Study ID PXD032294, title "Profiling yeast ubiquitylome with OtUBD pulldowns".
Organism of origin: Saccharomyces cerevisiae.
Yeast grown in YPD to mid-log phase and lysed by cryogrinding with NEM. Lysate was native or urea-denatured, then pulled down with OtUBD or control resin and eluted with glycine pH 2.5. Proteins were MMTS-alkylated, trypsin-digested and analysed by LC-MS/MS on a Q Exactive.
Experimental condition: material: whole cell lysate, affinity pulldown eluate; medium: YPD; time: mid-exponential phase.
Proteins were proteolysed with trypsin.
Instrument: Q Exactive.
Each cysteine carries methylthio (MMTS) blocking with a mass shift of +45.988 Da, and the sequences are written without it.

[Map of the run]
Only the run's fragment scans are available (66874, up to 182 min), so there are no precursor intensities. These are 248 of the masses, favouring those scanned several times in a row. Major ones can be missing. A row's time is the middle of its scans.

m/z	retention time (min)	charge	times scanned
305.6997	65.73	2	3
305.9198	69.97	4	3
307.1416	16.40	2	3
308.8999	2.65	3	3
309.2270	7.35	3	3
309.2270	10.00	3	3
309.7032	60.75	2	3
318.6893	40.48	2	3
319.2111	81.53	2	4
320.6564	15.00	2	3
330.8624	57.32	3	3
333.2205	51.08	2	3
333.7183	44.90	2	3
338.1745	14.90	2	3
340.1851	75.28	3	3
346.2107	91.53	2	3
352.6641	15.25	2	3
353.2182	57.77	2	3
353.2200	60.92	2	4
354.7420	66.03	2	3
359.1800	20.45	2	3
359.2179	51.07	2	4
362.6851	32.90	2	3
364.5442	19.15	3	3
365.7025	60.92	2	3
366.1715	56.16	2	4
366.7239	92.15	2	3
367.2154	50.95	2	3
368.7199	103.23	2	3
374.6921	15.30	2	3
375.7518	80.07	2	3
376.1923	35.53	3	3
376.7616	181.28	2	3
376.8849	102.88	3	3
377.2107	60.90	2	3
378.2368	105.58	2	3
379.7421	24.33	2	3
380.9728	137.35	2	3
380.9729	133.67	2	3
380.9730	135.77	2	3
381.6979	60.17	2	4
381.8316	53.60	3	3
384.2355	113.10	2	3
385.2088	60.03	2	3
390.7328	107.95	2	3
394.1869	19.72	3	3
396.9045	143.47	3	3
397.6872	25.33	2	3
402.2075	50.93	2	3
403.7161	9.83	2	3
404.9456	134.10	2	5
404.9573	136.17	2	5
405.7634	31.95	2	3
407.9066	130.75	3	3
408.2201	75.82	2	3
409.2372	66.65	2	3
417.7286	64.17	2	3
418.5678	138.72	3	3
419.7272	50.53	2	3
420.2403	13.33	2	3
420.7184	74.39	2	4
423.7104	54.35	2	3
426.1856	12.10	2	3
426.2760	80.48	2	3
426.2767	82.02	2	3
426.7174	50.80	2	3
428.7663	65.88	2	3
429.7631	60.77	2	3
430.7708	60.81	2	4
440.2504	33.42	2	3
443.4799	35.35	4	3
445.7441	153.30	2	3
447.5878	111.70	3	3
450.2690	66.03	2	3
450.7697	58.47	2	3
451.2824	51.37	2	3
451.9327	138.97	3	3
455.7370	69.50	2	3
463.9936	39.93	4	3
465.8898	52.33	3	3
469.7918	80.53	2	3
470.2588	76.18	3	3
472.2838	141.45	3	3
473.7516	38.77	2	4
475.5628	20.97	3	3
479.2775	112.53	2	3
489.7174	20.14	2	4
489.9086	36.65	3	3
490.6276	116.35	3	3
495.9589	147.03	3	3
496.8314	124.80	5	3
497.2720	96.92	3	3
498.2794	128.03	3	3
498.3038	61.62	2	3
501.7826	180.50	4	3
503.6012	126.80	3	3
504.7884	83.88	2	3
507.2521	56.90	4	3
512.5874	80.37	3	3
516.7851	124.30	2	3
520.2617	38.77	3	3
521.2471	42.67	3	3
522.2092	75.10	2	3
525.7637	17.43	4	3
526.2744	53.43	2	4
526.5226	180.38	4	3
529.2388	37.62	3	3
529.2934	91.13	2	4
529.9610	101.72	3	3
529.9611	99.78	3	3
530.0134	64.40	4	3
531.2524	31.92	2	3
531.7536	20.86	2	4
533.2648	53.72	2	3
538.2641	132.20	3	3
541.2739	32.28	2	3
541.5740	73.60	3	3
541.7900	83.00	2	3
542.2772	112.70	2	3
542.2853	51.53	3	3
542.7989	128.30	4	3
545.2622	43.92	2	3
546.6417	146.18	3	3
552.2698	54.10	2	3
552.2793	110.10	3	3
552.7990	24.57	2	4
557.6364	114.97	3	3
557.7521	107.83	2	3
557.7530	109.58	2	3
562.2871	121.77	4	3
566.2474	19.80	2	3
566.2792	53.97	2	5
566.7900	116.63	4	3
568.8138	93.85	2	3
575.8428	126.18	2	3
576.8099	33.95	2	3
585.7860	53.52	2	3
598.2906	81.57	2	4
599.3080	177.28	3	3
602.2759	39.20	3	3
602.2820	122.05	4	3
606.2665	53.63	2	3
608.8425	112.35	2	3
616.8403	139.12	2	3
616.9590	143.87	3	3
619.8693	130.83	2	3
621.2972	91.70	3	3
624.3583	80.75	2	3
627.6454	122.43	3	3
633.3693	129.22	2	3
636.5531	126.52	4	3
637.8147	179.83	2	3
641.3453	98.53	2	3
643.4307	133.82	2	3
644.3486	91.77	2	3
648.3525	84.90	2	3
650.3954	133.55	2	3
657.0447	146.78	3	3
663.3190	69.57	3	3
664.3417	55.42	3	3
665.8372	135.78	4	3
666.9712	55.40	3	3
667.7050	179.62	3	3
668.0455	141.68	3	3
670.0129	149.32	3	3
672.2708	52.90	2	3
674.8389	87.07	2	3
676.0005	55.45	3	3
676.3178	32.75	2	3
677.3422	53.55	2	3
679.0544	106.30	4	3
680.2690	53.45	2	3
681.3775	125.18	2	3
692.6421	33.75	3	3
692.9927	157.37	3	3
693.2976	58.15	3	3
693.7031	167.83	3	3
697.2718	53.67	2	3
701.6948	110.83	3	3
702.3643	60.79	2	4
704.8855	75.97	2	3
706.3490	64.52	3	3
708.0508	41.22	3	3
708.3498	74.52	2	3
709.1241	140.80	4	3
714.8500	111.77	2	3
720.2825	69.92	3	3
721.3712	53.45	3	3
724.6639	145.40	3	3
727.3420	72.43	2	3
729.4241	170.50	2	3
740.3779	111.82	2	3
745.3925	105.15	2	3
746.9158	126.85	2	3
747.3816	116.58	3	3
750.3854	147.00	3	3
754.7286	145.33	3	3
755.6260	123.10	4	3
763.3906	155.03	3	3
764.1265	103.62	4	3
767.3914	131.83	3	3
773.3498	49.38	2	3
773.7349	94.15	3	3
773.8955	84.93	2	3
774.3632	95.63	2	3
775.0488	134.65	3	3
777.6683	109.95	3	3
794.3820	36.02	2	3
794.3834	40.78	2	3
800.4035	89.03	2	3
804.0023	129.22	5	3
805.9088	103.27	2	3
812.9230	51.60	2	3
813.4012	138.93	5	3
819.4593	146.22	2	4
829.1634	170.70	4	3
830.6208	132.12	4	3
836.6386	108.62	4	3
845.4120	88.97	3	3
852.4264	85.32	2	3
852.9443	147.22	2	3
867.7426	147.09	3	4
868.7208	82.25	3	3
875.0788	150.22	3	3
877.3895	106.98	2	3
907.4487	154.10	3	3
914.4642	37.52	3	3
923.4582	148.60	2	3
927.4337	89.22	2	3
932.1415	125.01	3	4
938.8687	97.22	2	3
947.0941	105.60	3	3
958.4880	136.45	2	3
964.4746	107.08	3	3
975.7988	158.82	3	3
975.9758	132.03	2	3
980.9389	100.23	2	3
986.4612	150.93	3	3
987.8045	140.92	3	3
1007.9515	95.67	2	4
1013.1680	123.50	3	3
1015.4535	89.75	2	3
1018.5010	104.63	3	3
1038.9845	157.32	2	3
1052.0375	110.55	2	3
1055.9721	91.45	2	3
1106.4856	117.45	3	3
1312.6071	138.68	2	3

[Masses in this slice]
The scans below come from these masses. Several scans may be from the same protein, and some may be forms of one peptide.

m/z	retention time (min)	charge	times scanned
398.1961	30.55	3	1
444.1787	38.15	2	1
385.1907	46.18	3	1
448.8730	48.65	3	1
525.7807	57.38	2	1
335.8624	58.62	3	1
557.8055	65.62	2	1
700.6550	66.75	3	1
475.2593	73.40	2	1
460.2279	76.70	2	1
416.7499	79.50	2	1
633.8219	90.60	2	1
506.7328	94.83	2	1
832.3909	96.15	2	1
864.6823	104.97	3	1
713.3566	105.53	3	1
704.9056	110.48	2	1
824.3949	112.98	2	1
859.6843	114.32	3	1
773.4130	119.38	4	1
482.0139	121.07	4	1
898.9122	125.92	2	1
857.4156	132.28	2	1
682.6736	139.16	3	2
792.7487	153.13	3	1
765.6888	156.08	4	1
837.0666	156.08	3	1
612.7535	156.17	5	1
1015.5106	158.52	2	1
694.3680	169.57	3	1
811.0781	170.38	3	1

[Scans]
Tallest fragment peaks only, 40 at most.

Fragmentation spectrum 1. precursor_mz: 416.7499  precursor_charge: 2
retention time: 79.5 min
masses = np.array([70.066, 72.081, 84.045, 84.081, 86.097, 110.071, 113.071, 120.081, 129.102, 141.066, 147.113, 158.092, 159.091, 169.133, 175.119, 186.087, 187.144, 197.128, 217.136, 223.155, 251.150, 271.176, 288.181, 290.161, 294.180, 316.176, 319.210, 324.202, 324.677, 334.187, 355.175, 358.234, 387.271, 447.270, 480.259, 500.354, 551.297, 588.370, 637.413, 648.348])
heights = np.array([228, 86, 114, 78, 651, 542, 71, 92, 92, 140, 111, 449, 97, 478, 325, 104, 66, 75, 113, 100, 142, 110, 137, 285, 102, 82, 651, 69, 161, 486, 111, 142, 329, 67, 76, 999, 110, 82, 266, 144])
Best match: IMTNLLK
Confidence in the match: high
Protein: Protein SNQ2 (SNQ2, P32568)
Peak assignments: {"imm. K-NH3": 84.081, "imm. L/I": 86.097, "y1-H2O": 129.102, "y1": 147.113, "a2": 217.136, "y5": 588.370}

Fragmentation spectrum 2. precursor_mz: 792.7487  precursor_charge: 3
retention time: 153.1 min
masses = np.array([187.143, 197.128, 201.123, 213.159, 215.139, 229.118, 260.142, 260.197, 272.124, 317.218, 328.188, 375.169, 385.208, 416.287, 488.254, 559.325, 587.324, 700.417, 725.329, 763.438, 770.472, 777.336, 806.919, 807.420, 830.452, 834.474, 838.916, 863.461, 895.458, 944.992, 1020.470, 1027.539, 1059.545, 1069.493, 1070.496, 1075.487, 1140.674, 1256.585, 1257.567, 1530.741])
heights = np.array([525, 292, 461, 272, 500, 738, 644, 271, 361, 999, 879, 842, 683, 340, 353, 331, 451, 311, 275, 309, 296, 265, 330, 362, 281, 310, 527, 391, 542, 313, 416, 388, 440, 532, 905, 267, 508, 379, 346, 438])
Best match: MKDLVIFSDELNHASM(+15.99)IVGIK
Confidence in the match: very high
Protein: 5-aminolevulinate synthase, mitochondrial (HEM1, P09950)
Peak assignments: {"b2": 260.142, "y2": 260.197, "y3": 317.218, "int(DLV)": 328.188, "b3": 375.169, "y4": 416.287, "b4": 488.254, "a5": 559.325, "b5": 587.324, "y7": 763.438, "y8-CH4SO": 770.472, "y15-CH4SO(2+)": 806.919, "y15-CH4SO(2+) iso1": 807.420, "b7-NH3": 830.452, "y8": 834.474, "y15(2+)": 838.916, "y16-CH4SO(2+)": 863.461, "y16(2+)": 895.458, "y17(2+)": 944.992}

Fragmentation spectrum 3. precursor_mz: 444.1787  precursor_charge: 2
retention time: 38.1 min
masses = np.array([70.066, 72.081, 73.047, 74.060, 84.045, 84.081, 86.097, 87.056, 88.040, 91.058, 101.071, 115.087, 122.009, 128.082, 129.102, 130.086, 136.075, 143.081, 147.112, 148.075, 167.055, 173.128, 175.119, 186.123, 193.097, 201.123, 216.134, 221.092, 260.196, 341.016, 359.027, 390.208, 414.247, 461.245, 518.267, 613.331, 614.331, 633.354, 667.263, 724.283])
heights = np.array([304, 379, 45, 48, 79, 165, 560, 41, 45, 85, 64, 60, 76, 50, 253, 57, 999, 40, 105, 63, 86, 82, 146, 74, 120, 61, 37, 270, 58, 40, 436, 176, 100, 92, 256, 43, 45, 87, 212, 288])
Best match: YGCGAGGTR
Confidence in the match: very high
Protein: 5-aminolevulinate synthase, mitochondrial (HEM1, P09950)
Peak assignments: {"imm. T": 74.060, "imm. Y": 136.075, "y1": 175.119, "a2": 193.097, "b2": 221.092, "y4": 390.208, "y5": 461.245, "y6": 518.267, "y7": 667.263, "y8": 724.283}

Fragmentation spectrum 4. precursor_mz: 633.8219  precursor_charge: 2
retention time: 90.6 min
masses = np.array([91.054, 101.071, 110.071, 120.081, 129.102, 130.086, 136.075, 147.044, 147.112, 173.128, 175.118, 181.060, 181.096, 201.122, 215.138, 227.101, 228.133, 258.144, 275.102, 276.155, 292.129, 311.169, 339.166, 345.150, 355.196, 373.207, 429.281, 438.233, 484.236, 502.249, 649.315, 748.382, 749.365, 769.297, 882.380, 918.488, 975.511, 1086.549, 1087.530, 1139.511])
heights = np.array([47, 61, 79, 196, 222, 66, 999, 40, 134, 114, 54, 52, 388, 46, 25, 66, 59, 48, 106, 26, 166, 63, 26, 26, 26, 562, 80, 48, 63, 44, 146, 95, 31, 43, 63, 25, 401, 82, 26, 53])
Best match: YQGGLVFEPEK
Confidence in the match: very high
Protein: DNA polymerase alpha catalytic subunit A (POL1, P13382)
Peak assignments: {"imm. Q": 101.071, "imm. F": 120.081, "y1-H2O": 129.102, "y1-NH3": 130.086, "imm. Y": 136.075, "y1": 147.112, "int(EP)": 227.101, "int(GGL)": 228.133, "y2-H2O": 258.144, "b2-NH3": 275.102, "y2": 276.155, "b2": 292.129, "y3-H2O": 355.196, "y3": 373.207, "y4-H2O": 484.236, "y4": 502.249, "y5": 649.315, "y6": 748.382, "y8": 918.488, "y9": 975.511, "y10-NH3": 1086.549}

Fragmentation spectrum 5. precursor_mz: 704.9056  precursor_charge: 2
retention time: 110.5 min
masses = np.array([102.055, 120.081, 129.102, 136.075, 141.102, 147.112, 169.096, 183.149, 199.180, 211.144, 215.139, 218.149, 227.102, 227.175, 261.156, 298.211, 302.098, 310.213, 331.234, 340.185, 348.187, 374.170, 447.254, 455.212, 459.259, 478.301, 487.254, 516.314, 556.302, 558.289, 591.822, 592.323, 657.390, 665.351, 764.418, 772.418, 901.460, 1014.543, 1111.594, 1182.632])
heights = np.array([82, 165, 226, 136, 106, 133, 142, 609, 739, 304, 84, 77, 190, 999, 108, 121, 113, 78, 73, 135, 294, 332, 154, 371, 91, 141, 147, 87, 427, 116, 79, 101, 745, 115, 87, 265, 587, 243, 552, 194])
Best match: LLAPIEDPIVSNK
Confidence in the match: very high
Protein: Protein OS-9 homolog (YOS9, Q99220)
Peak assignments: {"imm. E": 102.055, "y1-H2O": 129.102, "int(AP-CO)": 141.102, "y1": 147.112, "int(AP)": 169.096, "int(PI-CO)": 183.149, "a2": 199.180, "int(PI)": 211.144, "b2": 227.175, "y2": 261.156, "b3": 298.211, "int(PIV)": 310.213, "int(PIE)": 340.185, "y3": 348.187, "y4": 447.254, "int(PIED)": 455.212, "y10(2+)": 556.302, "y11(2+)": 591.822, "y11(2+) iso1": 592.323, "y6": 657.390, "int(PIEDPI)": 665.351, "y7": 772.418, "y8": 901.460, "y9": 1014.543, "y10": 1111.594, "y11": 1182.632}

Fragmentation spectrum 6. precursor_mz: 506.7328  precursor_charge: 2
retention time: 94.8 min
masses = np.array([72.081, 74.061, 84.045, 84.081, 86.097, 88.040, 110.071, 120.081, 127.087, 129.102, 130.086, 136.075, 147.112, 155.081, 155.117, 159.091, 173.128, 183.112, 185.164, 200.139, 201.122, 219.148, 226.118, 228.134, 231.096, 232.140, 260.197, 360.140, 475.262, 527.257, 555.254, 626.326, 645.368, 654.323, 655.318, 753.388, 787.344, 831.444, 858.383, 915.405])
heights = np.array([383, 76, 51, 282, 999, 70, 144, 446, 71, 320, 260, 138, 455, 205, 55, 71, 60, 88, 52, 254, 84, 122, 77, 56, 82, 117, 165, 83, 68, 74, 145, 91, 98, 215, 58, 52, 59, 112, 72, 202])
Best match: PGAGCSSFLK
Confidence in the match: very high
Protein: Protein SNQ2 (SNQ2, P32568)
Peak assignments: {"imm. K-NH3": 84.081, "imm. L/I": 86.097, "imm. F": 120.081, "a2": 127.087, "y1-H2O": 129.102, "y1-NH3": 130.086, "y1": 147.112, "b2": 155.081, "b3": 226.118, "y2": 260.197, "y7": 787.344, "y8": 858.383, "y9": 915.405}

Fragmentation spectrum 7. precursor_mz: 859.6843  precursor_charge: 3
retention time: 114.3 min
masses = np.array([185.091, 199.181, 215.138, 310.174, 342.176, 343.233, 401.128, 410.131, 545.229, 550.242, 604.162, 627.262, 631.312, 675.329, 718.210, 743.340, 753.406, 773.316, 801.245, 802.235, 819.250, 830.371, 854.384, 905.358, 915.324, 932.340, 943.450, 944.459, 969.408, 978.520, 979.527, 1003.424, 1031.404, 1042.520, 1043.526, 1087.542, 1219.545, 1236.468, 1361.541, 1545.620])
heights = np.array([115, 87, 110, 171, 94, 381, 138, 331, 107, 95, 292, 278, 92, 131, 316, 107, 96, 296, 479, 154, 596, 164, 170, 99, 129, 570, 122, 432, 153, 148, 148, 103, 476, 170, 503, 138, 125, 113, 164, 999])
Best match: HMDCANTLVPSGGDYDNLSDDYK picked at isotope +1
Confidence in the match: high
Protein: Protein SNQ2 (SNQ2, P32568)
Peak assignments: {"int(PS)": 185.091, "int(TL)": 215.138, "y2": 310.174, "b7-H2O(2+)": 401.128, "b7(2+)": 410.131, "b5": 604.162, "y5": 627.262, "b6": 718.210, "y14(2+)": 773.316, "b7-H2O": 801.245, "b7-NH3": 802.235, "b7": 819.250, "y7": 854.384, "b8-NH3": 915.324, "b8": 932.340, "y8": 969.408, "b9": 1031.404, "y12": 1361.541, "y14": 1545.620}

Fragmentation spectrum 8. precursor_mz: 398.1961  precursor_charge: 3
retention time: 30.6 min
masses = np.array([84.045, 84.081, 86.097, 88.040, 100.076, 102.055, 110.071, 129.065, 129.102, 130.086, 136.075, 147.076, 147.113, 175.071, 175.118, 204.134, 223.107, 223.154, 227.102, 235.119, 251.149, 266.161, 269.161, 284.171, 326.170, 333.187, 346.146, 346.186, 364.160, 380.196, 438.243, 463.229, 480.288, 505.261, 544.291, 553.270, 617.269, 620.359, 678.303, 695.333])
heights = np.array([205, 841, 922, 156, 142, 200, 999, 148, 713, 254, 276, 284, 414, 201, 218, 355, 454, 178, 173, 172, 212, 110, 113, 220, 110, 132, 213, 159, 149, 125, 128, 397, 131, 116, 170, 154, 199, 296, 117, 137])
Best match: HPEVLDAM(+15.99)HK
Confidence in the match: very high
Protein: 5-aminolevulinate synthase, mitochondrial (HEM1, P09950)
Peak assignments: {"imm. E-H2O": 84.045, "imm. K-NH3": 84.081, "imm. L/I": 86.097, "imm. D": 88.040, "imm. E": 102.055, "imm. H": 110.071, "y1-H2O": 129.102, "y1-NH3": 130.086, "y1": 147.113, "b2": 235.119, "y2-H2O": 266.161, "y2": 284.171, "int(PEV)": 326.170, "b3": 364.160, "y4-CH4SO": 438.243, "b4": 463.229, "y5-CH4SO": 553.270, "y5": 617.269}

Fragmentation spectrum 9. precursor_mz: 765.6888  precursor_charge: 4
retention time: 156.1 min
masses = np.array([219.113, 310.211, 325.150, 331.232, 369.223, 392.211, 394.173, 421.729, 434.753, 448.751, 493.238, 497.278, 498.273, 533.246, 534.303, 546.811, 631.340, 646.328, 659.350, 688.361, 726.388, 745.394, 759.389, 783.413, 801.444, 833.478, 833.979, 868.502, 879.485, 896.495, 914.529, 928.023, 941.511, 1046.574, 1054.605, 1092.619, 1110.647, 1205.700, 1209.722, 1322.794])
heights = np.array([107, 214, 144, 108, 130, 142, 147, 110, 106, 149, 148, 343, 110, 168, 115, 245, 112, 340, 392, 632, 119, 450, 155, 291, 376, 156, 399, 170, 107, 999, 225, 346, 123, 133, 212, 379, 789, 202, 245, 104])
Best match: KAFHELGIPVIPNPSHIVPVLIGNADLAK
Confidence in the match: very high
Protein: 5-aminolevulinate synthase, mitochondrial (HEM1, P09950)
Peak assignments: {"int(AF)": 219.113, "int(IPV)": 310.211, "y3": 331.232, "b7(2+)": 392.211, "b8(2+)": 448.751, "b9(2+)": 497.278, "int(PNPSH)": 533.246, "b15(3+)": 534.303, "b10(2+)": 546.811, "y6": 631.340, "int(PNPSHI)": 646.328, "y7": 688.361, "b6": 726.388, "b7": 783.413, "y8": 801.444, "a8": 868.502, "b8": 896.495, "y9": 914.529, "y18(2+)": 928.023, "b10": 1092.619, "y11": 1110.647, "b11": 1205.700, "y12": 1209.722, "y13": 1322.794}

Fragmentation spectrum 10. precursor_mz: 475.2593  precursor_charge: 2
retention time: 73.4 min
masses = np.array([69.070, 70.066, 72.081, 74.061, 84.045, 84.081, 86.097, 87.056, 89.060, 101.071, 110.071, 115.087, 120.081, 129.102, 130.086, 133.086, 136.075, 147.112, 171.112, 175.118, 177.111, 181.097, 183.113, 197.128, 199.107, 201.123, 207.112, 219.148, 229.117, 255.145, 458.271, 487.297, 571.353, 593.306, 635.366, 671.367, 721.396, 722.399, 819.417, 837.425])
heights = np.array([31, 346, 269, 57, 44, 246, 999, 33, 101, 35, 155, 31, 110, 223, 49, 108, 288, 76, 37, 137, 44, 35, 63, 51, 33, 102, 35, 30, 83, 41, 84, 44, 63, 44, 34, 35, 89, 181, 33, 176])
Best match: IDSFNVVR
Confidence in the match: high
Protein: DNA polymerase alpha catalytic subunit A (POL1, P13382)
Peak assignments: {"imm. V": 72.081, "imm. L/I": 86.097, "imm. N": 87.056, "imm. F": 120.081, "y1": 175.118, "a2": 201.123, "b2": 229.117, "y4": 487.297, "y6": 721.396}

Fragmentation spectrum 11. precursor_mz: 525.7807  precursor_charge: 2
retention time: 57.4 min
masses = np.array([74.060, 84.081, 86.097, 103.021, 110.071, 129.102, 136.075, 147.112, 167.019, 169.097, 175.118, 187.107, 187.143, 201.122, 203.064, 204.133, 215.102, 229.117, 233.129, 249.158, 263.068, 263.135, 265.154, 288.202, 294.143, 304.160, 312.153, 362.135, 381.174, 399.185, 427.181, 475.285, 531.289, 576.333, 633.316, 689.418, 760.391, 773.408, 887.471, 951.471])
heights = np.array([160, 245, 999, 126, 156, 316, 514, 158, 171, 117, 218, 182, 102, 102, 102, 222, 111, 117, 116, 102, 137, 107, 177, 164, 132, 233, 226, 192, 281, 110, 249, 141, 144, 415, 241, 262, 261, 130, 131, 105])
Best match: VDM(+15.99)ITGTLGK
Confidence in the match: very high
Protein: 5-aminolevulinate synthase, mitochondrial (HEM1, P09950)
Peak assignments: {"imm. T": 74.060, "imm. K-NH3": 84.081, "imm. L/I": 86.097, "y1-H2O": 129.102, "y1": 147.112, "a2": 187.107, "y2": 204.133, "b2": 215.102, "b3": 362.135, "y5": 475.285, "y6": 576.333, "y7": 689.418, "y9": 951.471}

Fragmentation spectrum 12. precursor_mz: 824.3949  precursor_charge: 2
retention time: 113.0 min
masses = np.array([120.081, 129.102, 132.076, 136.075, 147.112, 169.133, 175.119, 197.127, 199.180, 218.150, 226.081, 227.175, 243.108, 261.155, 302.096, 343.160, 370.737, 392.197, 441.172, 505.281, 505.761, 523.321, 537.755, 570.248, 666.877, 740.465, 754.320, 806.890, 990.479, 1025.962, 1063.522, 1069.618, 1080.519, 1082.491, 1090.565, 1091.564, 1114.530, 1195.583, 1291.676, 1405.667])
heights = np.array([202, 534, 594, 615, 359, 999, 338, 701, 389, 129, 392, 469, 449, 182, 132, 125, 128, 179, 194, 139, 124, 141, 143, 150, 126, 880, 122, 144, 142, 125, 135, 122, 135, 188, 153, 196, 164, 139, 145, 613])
Best match: NQPNNDFELALMNK
Confidence in the match: high
Protein: Protein OS-9 homolog (YOS9, Q99220)
Peak assignments: {"imm. F": 120.081, "y1-H2O": 129.102, "y1": 147.112, "b2-NH3": 226.081, "b2": 243.108, "y2": 261.155, "y3": 392.197, "int(PNND)": 441.172, "y4": 505.281, "y9-NH3": 1063.522, "y9": 1080.519, "y12": 1405.667}

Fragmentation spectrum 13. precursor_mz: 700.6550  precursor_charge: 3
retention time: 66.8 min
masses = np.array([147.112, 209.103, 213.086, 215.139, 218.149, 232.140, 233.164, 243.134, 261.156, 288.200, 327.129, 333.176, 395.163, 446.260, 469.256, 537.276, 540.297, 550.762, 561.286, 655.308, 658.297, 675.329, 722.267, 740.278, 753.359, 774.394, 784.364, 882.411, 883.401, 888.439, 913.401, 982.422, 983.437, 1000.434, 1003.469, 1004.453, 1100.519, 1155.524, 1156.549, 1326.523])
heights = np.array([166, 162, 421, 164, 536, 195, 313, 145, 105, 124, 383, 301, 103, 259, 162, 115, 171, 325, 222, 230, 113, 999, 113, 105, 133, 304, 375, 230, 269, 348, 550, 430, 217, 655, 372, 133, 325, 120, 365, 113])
Best match: FIAHADEESPDNVNDIDAK
Confidence in the match: very high
Protein: Protein SNQ2 (SNQ2, P32568)
Peak assignments: {"y1": 147.112, "int(AH)": 209.103, "int(PD)": 213.086, "y2": 218.149, "a2": 233.164, "b2": 261.156, "int(PDN)": 327.129, "y3": 333.176, "y4": 446.260, "b4": 469.256, "y10(2+)": 550.762, "y5": 561.286, "y6-NH3": 658.297, "y6": 675.329, "y7": 774.394, "b7": 784.364, "y8": 888.439, "b8": 913.401, "b9-H2O": 982.422, "b9": 1000.434, "y9": 1003.469, "y10": 1100.519}

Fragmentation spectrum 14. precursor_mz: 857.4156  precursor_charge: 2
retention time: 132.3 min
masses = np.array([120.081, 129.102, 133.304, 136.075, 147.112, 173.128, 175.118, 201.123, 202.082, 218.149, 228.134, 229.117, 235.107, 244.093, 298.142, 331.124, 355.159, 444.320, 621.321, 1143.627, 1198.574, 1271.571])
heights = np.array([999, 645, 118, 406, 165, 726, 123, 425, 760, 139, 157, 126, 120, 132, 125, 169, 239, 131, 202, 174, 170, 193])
Best match: unknown

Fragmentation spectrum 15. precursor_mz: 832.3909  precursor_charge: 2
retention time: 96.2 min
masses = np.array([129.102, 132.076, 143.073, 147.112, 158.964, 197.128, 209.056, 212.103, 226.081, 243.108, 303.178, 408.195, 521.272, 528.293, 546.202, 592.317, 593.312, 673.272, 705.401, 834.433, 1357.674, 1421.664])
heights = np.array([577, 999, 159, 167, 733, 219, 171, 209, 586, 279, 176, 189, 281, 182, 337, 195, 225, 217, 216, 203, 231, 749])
Relative to scan 12, this peptide measures about 15.99 Da heavier. Shared peaks include scan 12's b2 and y1. Moved by the same mass: scan 12's y3 to 408.195, y4 to 521.272, y12 to 1421.664.
Best match: NQPNNDFELALM(+15.99)NK
Confidence in the match: very high
Protein: Protein OS-9 homolog (YOS9, Q99220)
Peak assignments: {"y1-H2O": 129.102, "y1": 147.112, "b2-NH3": 226.081, "b2": 243.108, "y3": 408.195, "y4": 521.272, "y5": 592.317, "y6": 705.401, "y7": 834.433, "y12-CH4SO": 1357.674, "y12": 1421.664}

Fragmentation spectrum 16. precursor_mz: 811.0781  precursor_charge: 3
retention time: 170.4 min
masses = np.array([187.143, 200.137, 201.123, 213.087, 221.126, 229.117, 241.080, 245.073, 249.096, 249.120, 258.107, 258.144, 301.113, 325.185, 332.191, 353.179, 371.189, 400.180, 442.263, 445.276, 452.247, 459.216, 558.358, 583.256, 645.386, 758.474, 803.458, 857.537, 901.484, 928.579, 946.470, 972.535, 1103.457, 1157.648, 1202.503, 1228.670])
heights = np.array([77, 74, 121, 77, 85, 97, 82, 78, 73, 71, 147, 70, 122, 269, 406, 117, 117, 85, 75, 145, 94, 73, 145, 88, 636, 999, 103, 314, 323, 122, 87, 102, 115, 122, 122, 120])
Best match: EGALVFSSCYVANDAVLSLLGQK picked at isotope +1
Confidence in the match: very high
Protein: 5-aminolevulinate synthase, mitochondrial (HEM1, P09950)
Peak assignments: {"int(LS)": 201.123, "b3": 258.107, "y2-NH3": 258.144, "int(AND)": 301.113, "y3": 332.191, "b4-H2O": 353.179, "b4": 371.189, "int(VAND)": 400.180, "y4": 445.276, "b5-H2O": 452.247, "y5": 558.358, "y6": 645.386, "y7": 758.474, "y8": 857.537, "y9": 928.579, "b10": 1103.457, "y11": 1157.648, "b11": 1202.503, "y12": 1228.670}

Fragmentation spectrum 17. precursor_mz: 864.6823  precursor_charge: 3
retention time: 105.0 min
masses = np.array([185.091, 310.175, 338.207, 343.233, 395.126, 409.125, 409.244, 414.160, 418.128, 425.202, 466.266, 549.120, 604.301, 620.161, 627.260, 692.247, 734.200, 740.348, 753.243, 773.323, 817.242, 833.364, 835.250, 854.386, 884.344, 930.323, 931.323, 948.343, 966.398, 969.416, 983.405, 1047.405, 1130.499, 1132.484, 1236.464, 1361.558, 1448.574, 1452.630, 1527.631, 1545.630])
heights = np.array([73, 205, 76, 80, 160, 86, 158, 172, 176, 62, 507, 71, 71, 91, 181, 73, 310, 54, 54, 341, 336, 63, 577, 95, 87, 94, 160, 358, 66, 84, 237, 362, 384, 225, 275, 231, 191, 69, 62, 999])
Best match: HM(+15.99)DCANTLVPSGGDYDNLSDDYK
Confidence in the match: very high
Protein: Protein SNQ2 (SNQ2, P32568)
Peak assignments: {"int(PS)": 185.091, "y2": 310.175, "b7-H2O(2+)": 409.125, "int(PSGGD)": 414.160, "b7(2+)": 418.128, "y3": 425.202, "b4": 549.120, "b5": 620.161, "y5": 627.260, "b6": 734.200, "y6": 740.348, "y14(2+)": 773.323, "b7-H2O": 817.242, "b7": 835.250, "y7": 854.386, "b8-H2O": 930.323, "b8": 948.343, "y8": 969.416, "b18(2+)": 983.405, "b9": 1047.405, "y9": 1132.484, "y12": 1361.558, "y13": 1448.574, "y14-H2O": 1527.631, "y14": 1545.630}

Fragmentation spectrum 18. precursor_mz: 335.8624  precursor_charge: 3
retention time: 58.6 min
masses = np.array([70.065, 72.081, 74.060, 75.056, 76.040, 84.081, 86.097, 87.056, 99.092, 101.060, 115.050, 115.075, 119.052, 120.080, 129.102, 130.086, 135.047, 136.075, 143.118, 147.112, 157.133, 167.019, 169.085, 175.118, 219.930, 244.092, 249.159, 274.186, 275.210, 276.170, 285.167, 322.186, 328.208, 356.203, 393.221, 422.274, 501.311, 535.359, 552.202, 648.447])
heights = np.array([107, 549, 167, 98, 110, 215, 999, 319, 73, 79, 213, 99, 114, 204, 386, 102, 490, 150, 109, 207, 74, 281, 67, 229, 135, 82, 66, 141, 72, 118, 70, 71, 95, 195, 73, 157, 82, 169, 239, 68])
Best match: GGGDALIFKK
Confidence in the match: very high
Protein: Protein SNQ2 (SNQ2, P32568)
Peak assignments: {"y1(2+)": 74.060, "imm. K-NH3": 84.081, "imm. L/I": 86.097, "a2": 87.056, "b2": 115.050, "imm. F": 120.080, "y1-H2O": 129.102, "y1-NH3": 130.086, "y1": 147.112, "int(GDA)": 244.092, "y2": 275.210, "y3": 422.274, "y4": 535.359, "y5": 648.447}

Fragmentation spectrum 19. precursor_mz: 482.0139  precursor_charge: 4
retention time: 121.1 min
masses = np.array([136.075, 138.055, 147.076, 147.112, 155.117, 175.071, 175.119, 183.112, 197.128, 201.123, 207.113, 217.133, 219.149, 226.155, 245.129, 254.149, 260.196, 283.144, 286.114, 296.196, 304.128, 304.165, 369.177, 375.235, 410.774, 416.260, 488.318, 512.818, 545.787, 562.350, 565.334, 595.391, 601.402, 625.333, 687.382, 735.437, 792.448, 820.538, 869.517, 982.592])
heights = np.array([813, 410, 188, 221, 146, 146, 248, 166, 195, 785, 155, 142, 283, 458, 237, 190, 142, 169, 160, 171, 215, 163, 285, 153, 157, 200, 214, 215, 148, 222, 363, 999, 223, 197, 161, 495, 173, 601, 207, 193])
Best match: QIYFGLIHEAKPYFAK
Confidence in the match: high
Protein: Protein SNQ2 (SNQ2, P32568)
Peak assignments: {"imm. Y": 136.075, "y1": 147.112, "y3(2+)": 183.112, "y2-NH3": 201.123, "y9(2+)": 545.787, "y5": 625.333, "y12(2+)": 687.382}

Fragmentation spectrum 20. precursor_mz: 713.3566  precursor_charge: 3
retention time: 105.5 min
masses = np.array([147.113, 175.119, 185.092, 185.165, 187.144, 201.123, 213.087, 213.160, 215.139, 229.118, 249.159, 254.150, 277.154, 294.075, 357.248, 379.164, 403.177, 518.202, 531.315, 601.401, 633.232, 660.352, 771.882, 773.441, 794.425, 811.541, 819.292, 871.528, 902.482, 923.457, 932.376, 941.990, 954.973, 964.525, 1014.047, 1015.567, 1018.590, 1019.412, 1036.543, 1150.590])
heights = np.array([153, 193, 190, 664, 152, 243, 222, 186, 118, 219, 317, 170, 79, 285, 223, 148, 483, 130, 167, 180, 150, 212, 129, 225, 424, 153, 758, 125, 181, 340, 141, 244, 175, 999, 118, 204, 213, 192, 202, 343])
Best match: IDPDSSTDKYLEIESSPLK picked at isotope +1
Confidence in the match: high
Protein: DNA polymerase alpha catalytic subunit A (POL1, P13382)
Peak assignments: {"y1": 147.113, "a2": 201.123, "b2": 229.118, "y3": 357.248, "y5": 531.315, "y6": 660.352, "y7": 773.441, "y8": 902.482, "y17(2+)": 954.973, "y9": 1015.567}

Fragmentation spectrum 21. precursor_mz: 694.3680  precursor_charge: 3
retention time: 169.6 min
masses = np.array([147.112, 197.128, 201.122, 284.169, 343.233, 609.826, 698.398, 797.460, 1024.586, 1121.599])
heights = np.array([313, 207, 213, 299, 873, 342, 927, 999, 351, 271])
Best match: ASPYTYFVQNLVGIMLHK
Confidence in the match: high
Protein: Protein SNQ2 (SNQ2, P32568)
Peak assignments: {"y1": 147.112, "y2": 284.169, "y6": 698.398, "y7": 797.460, "y9": 1024.586}

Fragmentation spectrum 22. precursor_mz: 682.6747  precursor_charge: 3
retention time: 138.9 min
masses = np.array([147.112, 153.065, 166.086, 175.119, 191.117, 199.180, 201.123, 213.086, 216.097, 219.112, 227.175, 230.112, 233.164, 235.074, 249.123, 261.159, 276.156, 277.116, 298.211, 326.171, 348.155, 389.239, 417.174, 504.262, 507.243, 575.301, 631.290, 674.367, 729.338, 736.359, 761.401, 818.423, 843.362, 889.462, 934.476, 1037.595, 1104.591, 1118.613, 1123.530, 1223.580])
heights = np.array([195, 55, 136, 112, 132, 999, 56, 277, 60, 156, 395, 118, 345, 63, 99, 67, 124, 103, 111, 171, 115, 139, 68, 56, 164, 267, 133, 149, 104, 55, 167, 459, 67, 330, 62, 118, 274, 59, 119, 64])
Best match: LIAFESVYSM(+15.99)AGSVADIEK
Confidence in the match: very high
Protein: 5-aminolevulinate synthase, mitochondrial (HEM1, P09950)
Peak assignments: {"y1": 147.112, "int(AF-CO)": 191.117, "a2": 199.180, "int(AGS)": 216.097, "int(AF)": 219.112, "b2": 227.175, "int(SM(+15.99))": 235.074, "int(FE-CO)": 249.123, "y2": 276.156, "int(FE)": 277.116, "b3": 298.211, "int(AFE)": 348.155, "y3": 389.239, "y4": 504.262, "y5": 575.301, "y6": 674.367, "y7": 761.401, "y8": 818.423, "y9": 889.462, "y11": 1123.530}

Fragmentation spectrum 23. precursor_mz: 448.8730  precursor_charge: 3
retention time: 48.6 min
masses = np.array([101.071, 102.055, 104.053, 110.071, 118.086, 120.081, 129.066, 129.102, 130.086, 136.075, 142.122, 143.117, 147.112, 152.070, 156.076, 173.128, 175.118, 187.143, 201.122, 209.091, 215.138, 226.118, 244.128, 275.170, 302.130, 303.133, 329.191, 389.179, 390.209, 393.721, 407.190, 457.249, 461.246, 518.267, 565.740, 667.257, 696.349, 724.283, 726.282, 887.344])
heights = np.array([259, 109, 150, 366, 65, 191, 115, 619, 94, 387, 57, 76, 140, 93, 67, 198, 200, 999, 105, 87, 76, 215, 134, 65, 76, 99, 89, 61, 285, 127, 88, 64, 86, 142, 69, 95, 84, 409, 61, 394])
Compared with scan 3, this peptide measures about 457.25 Da heavier. Shared peaks include scan 3's y1, y4, y5, y6, y7 and y8.
Best match: TIDKYGCGAGGTR
Confidence in the match: very high
Protein: 5-aminolevulinate synthase, mitochondrial (HEM1, P09950)
Peak assignments: {"int(GA-CO)": 101.071, "int(GA)": 129.066, "imm. Y": 136.075, "y1": 175.118, "a2": 187.143, "b2": 215.138, "int(DK)": 244.128, "y4": 390.209, "int(DKY)": 407.190, "y5": 461.246, "y6": 518.267, "y11(2+)": 565.740, "y7": 667.257, "y8": 724.283, "y9": 887.344}

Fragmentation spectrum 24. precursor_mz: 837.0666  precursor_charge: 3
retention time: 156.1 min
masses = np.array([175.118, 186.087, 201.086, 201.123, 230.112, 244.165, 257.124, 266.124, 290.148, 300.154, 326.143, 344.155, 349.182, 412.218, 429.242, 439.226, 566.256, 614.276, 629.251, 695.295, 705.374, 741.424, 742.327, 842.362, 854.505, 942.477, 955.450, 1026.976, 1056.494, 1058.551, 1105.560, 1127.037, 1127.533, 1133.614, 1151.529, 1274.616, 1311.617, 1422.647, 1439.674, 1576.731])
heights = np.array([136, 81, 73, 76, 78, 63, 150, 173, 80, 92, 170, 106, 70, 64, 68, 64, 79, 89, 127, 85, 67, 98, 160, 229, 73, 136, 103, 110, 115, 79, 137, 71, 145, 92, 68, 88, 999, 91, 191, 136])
Best match: AGQSILCTIHQPSATLFEEFDR
Confidence in the match: very high
Protein: Protein SNQ2 (SNQ2, P32568)
Peak assignments: {"y1": 175.118, "int(GQ)": 186.087, "int(SI)": 201.123, "b3": 257.124, "int(HQ)": 266.124, "y2": 290.148, "b4-H2O": 326.143, "b4": 344.155, "b5-H2O": 439.226, "y4": 566.256, "y5": 695.295, "y6": 842.362, "y7": 955.450, "y17(2+)": 1026.976, "y8": 1056.494, "y19(2+)": 1127.037, "y9": 1127.533, "y11": 1311.617, "y12-NH3": 1422.647, "y12": 1439.674, "y13": 1576.731}

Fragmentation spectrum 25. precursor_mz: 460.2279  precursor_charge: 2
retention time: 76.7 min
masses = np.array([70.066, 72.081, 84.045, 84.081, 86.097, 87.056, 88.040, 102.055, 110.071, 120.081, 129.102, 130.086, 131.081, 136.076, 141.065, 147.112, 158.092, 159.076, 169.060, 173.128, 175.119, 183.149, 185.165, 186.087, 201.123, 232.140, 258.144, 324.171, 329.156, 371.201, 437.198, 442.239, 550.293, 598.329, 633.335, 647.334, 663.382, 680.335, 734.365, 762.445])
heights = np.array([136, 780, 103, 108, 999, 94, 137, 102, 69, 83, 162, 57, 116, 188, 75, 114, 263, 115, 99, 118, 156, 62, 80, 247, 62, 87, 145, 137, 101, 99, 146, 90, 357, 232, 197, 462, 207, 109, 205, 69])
Best match: NASPILCR
Confidence in the match: very high
Protein: Protein OS-9 homolog (YOS9, Q99220)
Peak assignments: {"imm. P": 70.066, "imm. L/I": 86.097, "a1": 87.056, "int(AS-CO)": 131.081, "int(AS-H2O)": 141.065, "a2": 158.092, "int(AS)": 159.076, "b2-NH3": 169.060, "y1": 175.119, "b2": 186.087, "y5(2+)": 324.171, "y3": 437.198, "y5": 647.334, "y6": 734.365}

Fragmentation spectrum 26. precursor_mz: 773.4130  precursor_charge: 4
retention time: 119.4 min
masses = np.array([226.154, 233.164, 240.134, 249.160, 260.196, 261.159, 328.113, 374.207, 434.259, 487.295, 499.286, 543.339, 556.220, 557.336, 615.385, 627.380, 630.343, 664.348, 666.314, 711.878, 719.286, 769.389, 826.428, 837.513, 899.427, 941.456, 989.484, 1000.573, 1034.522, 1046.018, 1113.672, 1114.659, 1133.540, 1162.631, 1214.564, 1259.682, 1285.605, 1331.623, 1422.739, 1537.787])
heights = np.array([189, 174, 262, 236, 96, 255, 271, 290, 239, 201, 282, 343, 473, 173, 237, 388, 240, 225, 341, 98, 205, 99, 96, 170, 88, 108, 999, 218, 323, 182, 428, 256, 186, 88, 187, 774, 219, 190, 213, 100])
Best match: KQELKPIYLPDDLDYPKEQLTESSIK
Confidence in the match: very high
Protein: DNA polymerase alpha catalytic subunit A (POL1, P13382)
Peak assignments: {"int(KP)": 226.154, "b2-NH3": 240.134, "y2": 260.196, "int(PDD)": 328.113, "int(PIY)": 374.207, "y4": 434.259, "b4": 499.286, "int(PDDLD)": 556.220, "b9(2+)": 557.336, "b5": 627.380, "y11(2+)": 630.343, "y6": 664.348, "y12(2+)": 711.878, "int(PDDLDY)": 719.286, "y13(2+)": 769.389, "b14-NH3(2+)": 826.428, "b7": 837.513, "y17(2+)": 989.484, "b8": 1000.573, "y9": 1034.522, "y18(2+)": 1046.018, "b9": 1113.672, "y10": 1162.631, "y11": 1259.682, "y12": 1422.739, "y13": 1537.787}

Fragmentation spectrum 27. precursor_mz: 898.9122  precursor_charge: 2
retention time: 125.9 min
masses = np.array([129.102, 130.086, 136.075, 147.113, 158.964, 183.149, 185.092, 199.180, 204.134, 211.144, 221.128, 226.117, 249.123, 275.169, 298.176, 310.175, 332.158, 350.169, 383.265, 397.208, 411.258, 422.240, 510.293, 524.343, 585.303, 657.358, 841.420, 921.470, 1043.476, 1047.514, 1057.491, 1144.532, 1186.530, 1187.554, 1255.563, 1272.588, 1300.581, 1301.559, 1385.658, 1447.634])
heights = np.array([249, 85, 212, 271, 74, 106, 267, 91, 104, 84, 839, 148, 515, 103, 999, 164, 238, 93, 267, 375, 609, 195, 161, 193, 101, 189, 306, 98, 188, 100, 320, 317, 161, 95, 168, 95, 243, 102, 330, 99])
Best match: TFTFNEDNGNFLSYK
Confidence in the match: very high
Protein: Protein OS-9 homolog (YOS9, Q99220)
Peak assignments: {"y1-H2O": 129.102, "y1-NH3": 130.086, "imm. Y": 136.075, "y1": 147.113, "a2": 221.128, "b2": 249.123, "y2": 310.175, "b3-H2O": 332.158, "b3": 350.169, "y3": 397.208, "y4": 510.293, "y5": 657.358, "y9": 1057.491, "y10": 1186.530, "y11": 1300.581, "y12": 1447.634}

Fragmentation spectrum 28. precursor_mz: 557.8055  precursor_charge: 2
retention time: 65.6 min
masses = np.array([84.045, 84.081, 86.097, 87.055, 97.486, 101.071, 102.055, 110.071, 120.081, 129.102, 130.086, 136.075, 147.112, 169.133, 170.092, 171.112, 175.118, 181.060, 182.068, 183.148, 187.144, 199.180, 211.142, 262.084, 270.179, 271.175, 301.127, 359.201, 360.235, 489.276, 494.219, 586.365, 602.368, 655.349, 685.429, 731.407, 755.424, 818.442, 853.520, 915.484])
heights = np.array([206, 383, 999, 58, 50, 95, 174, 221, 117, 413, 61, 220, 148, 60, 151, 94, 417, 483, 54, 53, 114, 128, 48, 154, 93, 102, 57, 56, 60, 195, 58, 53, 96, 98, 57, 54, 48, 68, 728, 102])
Best match: NM(+15.99)PAVQVALR
Confidence in the match: high
Protein: DNA polymerase alpha catalytic subunit A (POL1, P13382)
Peak assignments: {"imm. Q-NH3": 84.045, "imm. L/I": 86.097, "a1": 87.055, "imm. Q": 101.071, "y1": 175.118, "b2": 262.084, "y2-NH3": 271.175, "y5": 586.365, "y6": 685.429, "y8": 853.520}

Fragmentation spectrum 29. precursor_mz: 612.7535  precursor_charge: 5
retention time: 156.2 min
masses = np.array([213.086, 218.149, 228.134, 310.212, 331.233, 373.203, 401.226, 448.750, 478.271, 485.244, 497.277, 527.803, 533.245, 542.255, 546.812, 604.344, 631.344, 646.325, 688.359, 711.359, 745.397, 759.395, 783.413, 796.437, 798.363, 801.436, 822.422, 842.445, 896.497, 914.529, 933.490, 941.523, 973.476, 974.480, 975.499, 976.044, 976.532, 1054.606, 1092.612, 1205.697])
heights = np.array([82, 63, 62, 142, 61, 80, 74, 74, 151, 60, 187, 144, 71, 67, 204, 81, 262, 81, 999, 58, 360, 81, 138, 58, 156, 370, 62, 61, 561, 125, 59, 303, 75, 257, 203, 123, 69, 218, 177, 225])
Same neutral mass as scan 9, at another charge and at about the same time. Shared peaks include that scan's b10, b10(2+), b11, y3, y6, y7, y8 and y9.
Best match: KAFHELGIPVIPNPSHIVPVLIGNADLAK
Confidence in the match: high
Protein: 5-aminolevulinate synthase, mitochondrial (HEM1, P09950)
Peak assignments: {"y2": 218.149, "int(IPV)": 310.212, "y3": 331.233, "y8(2+)": 401.226, "b8(2+)": 448.750, "b9(2+)": 497.277, "int(PNPSH)": 533.245, "b10(2+)": 546.812, "y6": 631.344, "int(PNPSHI)": 646.325, "y7": 688.359, "b7": 783.413, "y8": 801.436, "b8": 896.497, "y9": 914.529, "y19-NH3(2+)": 976.044, "b9-NH3": 976.532, "b10": 1092.612, "b11": 1205.697}

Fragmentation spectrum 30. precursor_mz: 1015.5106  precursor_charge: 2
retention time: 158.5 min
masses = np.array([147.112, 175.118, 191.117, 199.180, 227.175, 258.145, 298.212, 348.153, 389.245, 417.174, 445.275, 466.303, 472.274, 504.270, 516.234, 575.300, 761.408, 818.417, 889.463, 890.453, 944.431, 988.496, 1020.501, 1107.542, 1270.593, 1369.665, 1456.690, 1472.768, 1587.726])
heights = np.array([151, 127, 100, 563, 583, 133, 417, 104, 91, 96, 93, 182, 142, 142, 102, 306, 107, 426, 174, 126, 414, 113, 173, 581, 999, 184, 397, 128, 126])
Relative to scan 22, this peptide measures about 16.00 Da lighter. Shared peaks include scan 22's b3, y1, y3, y4, y5, y7, y8 and y9. Shifted by that mass: that scan's y11 to 1107.542.
Best match: LIAFESVYSMAGSVADIEK
Confidence in the match: very high
Protein: 5-aminolevulinate synthase, mitochondrial (HEM1, P09950)
Peak assignments: {"y1": 147.112, "a2": 199.180, "b2": 227.175, "y2-H2O": 258.145, "b3": 298.212, "int(AFE)": 348.153, "y3": 389.245, "b4": 445.275, "y4": 504.270, "y5": 575.300, "y7": 761.408, "y8": 818.417, "y9": 889.463, "y10": 1020.501, "y11": 1107.542, "y12": 1270.593, "y13": 1369.665, "y14": 1456.690}

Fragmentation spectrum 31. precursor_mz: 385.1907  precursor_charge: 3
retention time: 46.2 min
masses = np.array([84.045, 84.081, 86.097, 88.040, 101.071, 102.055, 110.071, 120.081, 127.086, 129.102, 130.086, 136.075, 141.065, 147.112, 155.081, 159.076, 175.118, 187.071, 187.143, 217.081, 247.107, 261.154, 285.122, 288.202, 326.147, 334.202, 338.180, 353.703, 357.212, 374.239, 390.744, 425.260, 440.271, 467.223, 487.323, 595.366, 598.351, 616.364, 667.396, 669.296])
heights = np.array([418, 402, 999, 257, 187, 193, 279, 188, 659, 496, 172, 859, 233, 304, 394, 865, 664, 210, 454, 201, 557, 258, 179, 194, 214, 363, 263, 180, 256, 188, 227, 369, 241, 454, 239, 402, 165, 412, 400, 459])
Best match: DADEQGIHIR
Confidence in the match: very high
Protein: Protein SNQ2 (SNQ2, P32568)
Peak assignments: {"imm. E-H2O": 84.045, "imm. L/I": 86.097, "a1": 88.040, "imm. Q": 101.071, "imm. E": 102.055, "imm. H": 110.071, "a2": 159.076, "y1": 175.118, "b2": 187.071, "y2": 288.202, "y6-NH3(2+)": 353.703, "y3": 425.260, "y5": 595.366}

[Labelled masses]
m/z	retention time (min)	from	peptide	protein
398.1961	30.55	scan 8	HPEVLDAM(+15.99)HK	HEM1
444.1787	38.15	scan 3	YGCGAGGTR	HEM1
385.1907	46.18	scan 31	DADEQGIHIR	SNQ2
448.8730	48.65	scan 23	TIDKYGCGAGGTR	HEM1
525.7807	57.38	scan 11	VDM(+15.99)ITGTLGK	HEM1
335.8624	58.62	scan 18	GGGDALIFKK	SNQ2
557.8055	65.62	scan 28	NM(+15.99)PAVQVALR	POL1
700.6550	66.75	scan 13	FIAHADEESPDNVNDIDAK	SNQ2
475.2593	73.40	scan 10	IDSFNVVR	POL1
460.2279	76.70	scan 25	NASPILCR	YOS9
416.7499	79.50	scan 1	IMTNLLK	SNQ2
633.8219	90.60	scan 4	YQGGLVFEPEK	POL1
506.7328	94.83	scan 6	PGAGCSSFLK	SNQ2
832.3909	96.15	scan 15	NQPNNDFELALM(+15.99)NK	YOS9
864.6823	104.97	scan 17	HM(+15.99)DCANTLVPSGGDYDNLSDDYK	SNQ2
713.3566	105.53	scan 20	IDPDSSTDKYLEIESSPLK picked at isotope +1	POL1
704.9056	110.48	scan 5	LLAPIEDPIVSNK	YOS9
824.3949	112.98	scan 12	NQPNNDFELALMNK	YOS9
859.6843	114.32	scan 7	HMDCANTLVPSGGDYDNLSDDYK picked at isotope +1	SNQ2
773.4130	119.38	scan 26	KQELKPIYLPDDLDYPKEQLTESSIK	POL1
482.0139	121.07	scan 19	QIYFGLIHEAKPYFAK	SNQ2
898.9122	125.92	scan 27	TFTFNEDNGNFLSYK	YOS9
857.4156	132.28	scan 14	unknown	-
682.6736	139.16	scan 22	LIAFESVYSM(+15.99)AGSVADIEK	HEM1
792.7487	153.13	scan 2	MKDLVIFSDELNHASM(+15.99)IVGIK	HEM1
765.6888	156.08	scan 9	KAFHELGIPVIPNPSHIVPVLIGNADLAK	HEM1
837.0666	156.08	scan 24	AGQSILCTIHQPSATLFEEFDR	SNQ2
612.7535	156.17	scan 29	KAFHELGIPVIPNPSHIVPVLIGNADLAK	HEM1
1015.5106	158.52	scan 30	LIAFESVYSMAGSVADIEK	HEM1
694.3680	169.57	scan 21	ASPYTYFVQNLVGIMLHK	SNQ2
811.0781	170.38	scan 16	EGALVFSSCYVANDAVLSLLGQK picked at isotope +1	HEM1

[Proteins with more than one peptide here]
- Scans 1, 6, 7, 13, 17, 18, 19, 21, 24 and 31: 9 peptides of Protein SNQ2 (SNQ2, P32568). These scans cover residues 117-126, 195-204, 353-359, 388-403, 714-736, 797-806, 811-829, 1042-1063 and 1367-1384 of its 1501 residues.
- Scans 2, 3, 8, 9, 11, 16, 22, 23, 29 and 30: 8 peptides of 5-aminolevulinate synthase, mitochondrial (HEM1, P09950). These scans cover residues 129-151, 174-217, 248-266, 328-337 and 403-431 of its 548 residues.
- Scans 4, 10, 20, 26 and 28: 5 peptides of DNA polymerase alpha catalytic subunit A (POL1, P13382). These scans cover residues 200-218, 843-853, 1145-1154, 1229-1236 and 1403-1428 of its 1468 residues.
- Scans 5, 12, 15, 25 and 27: 4 peptides of Protein OS-9 homolog (YOS9, Q99220). These scans cover residues 22-34, 252-259, 382-396 and 468-481 of its 542 residues.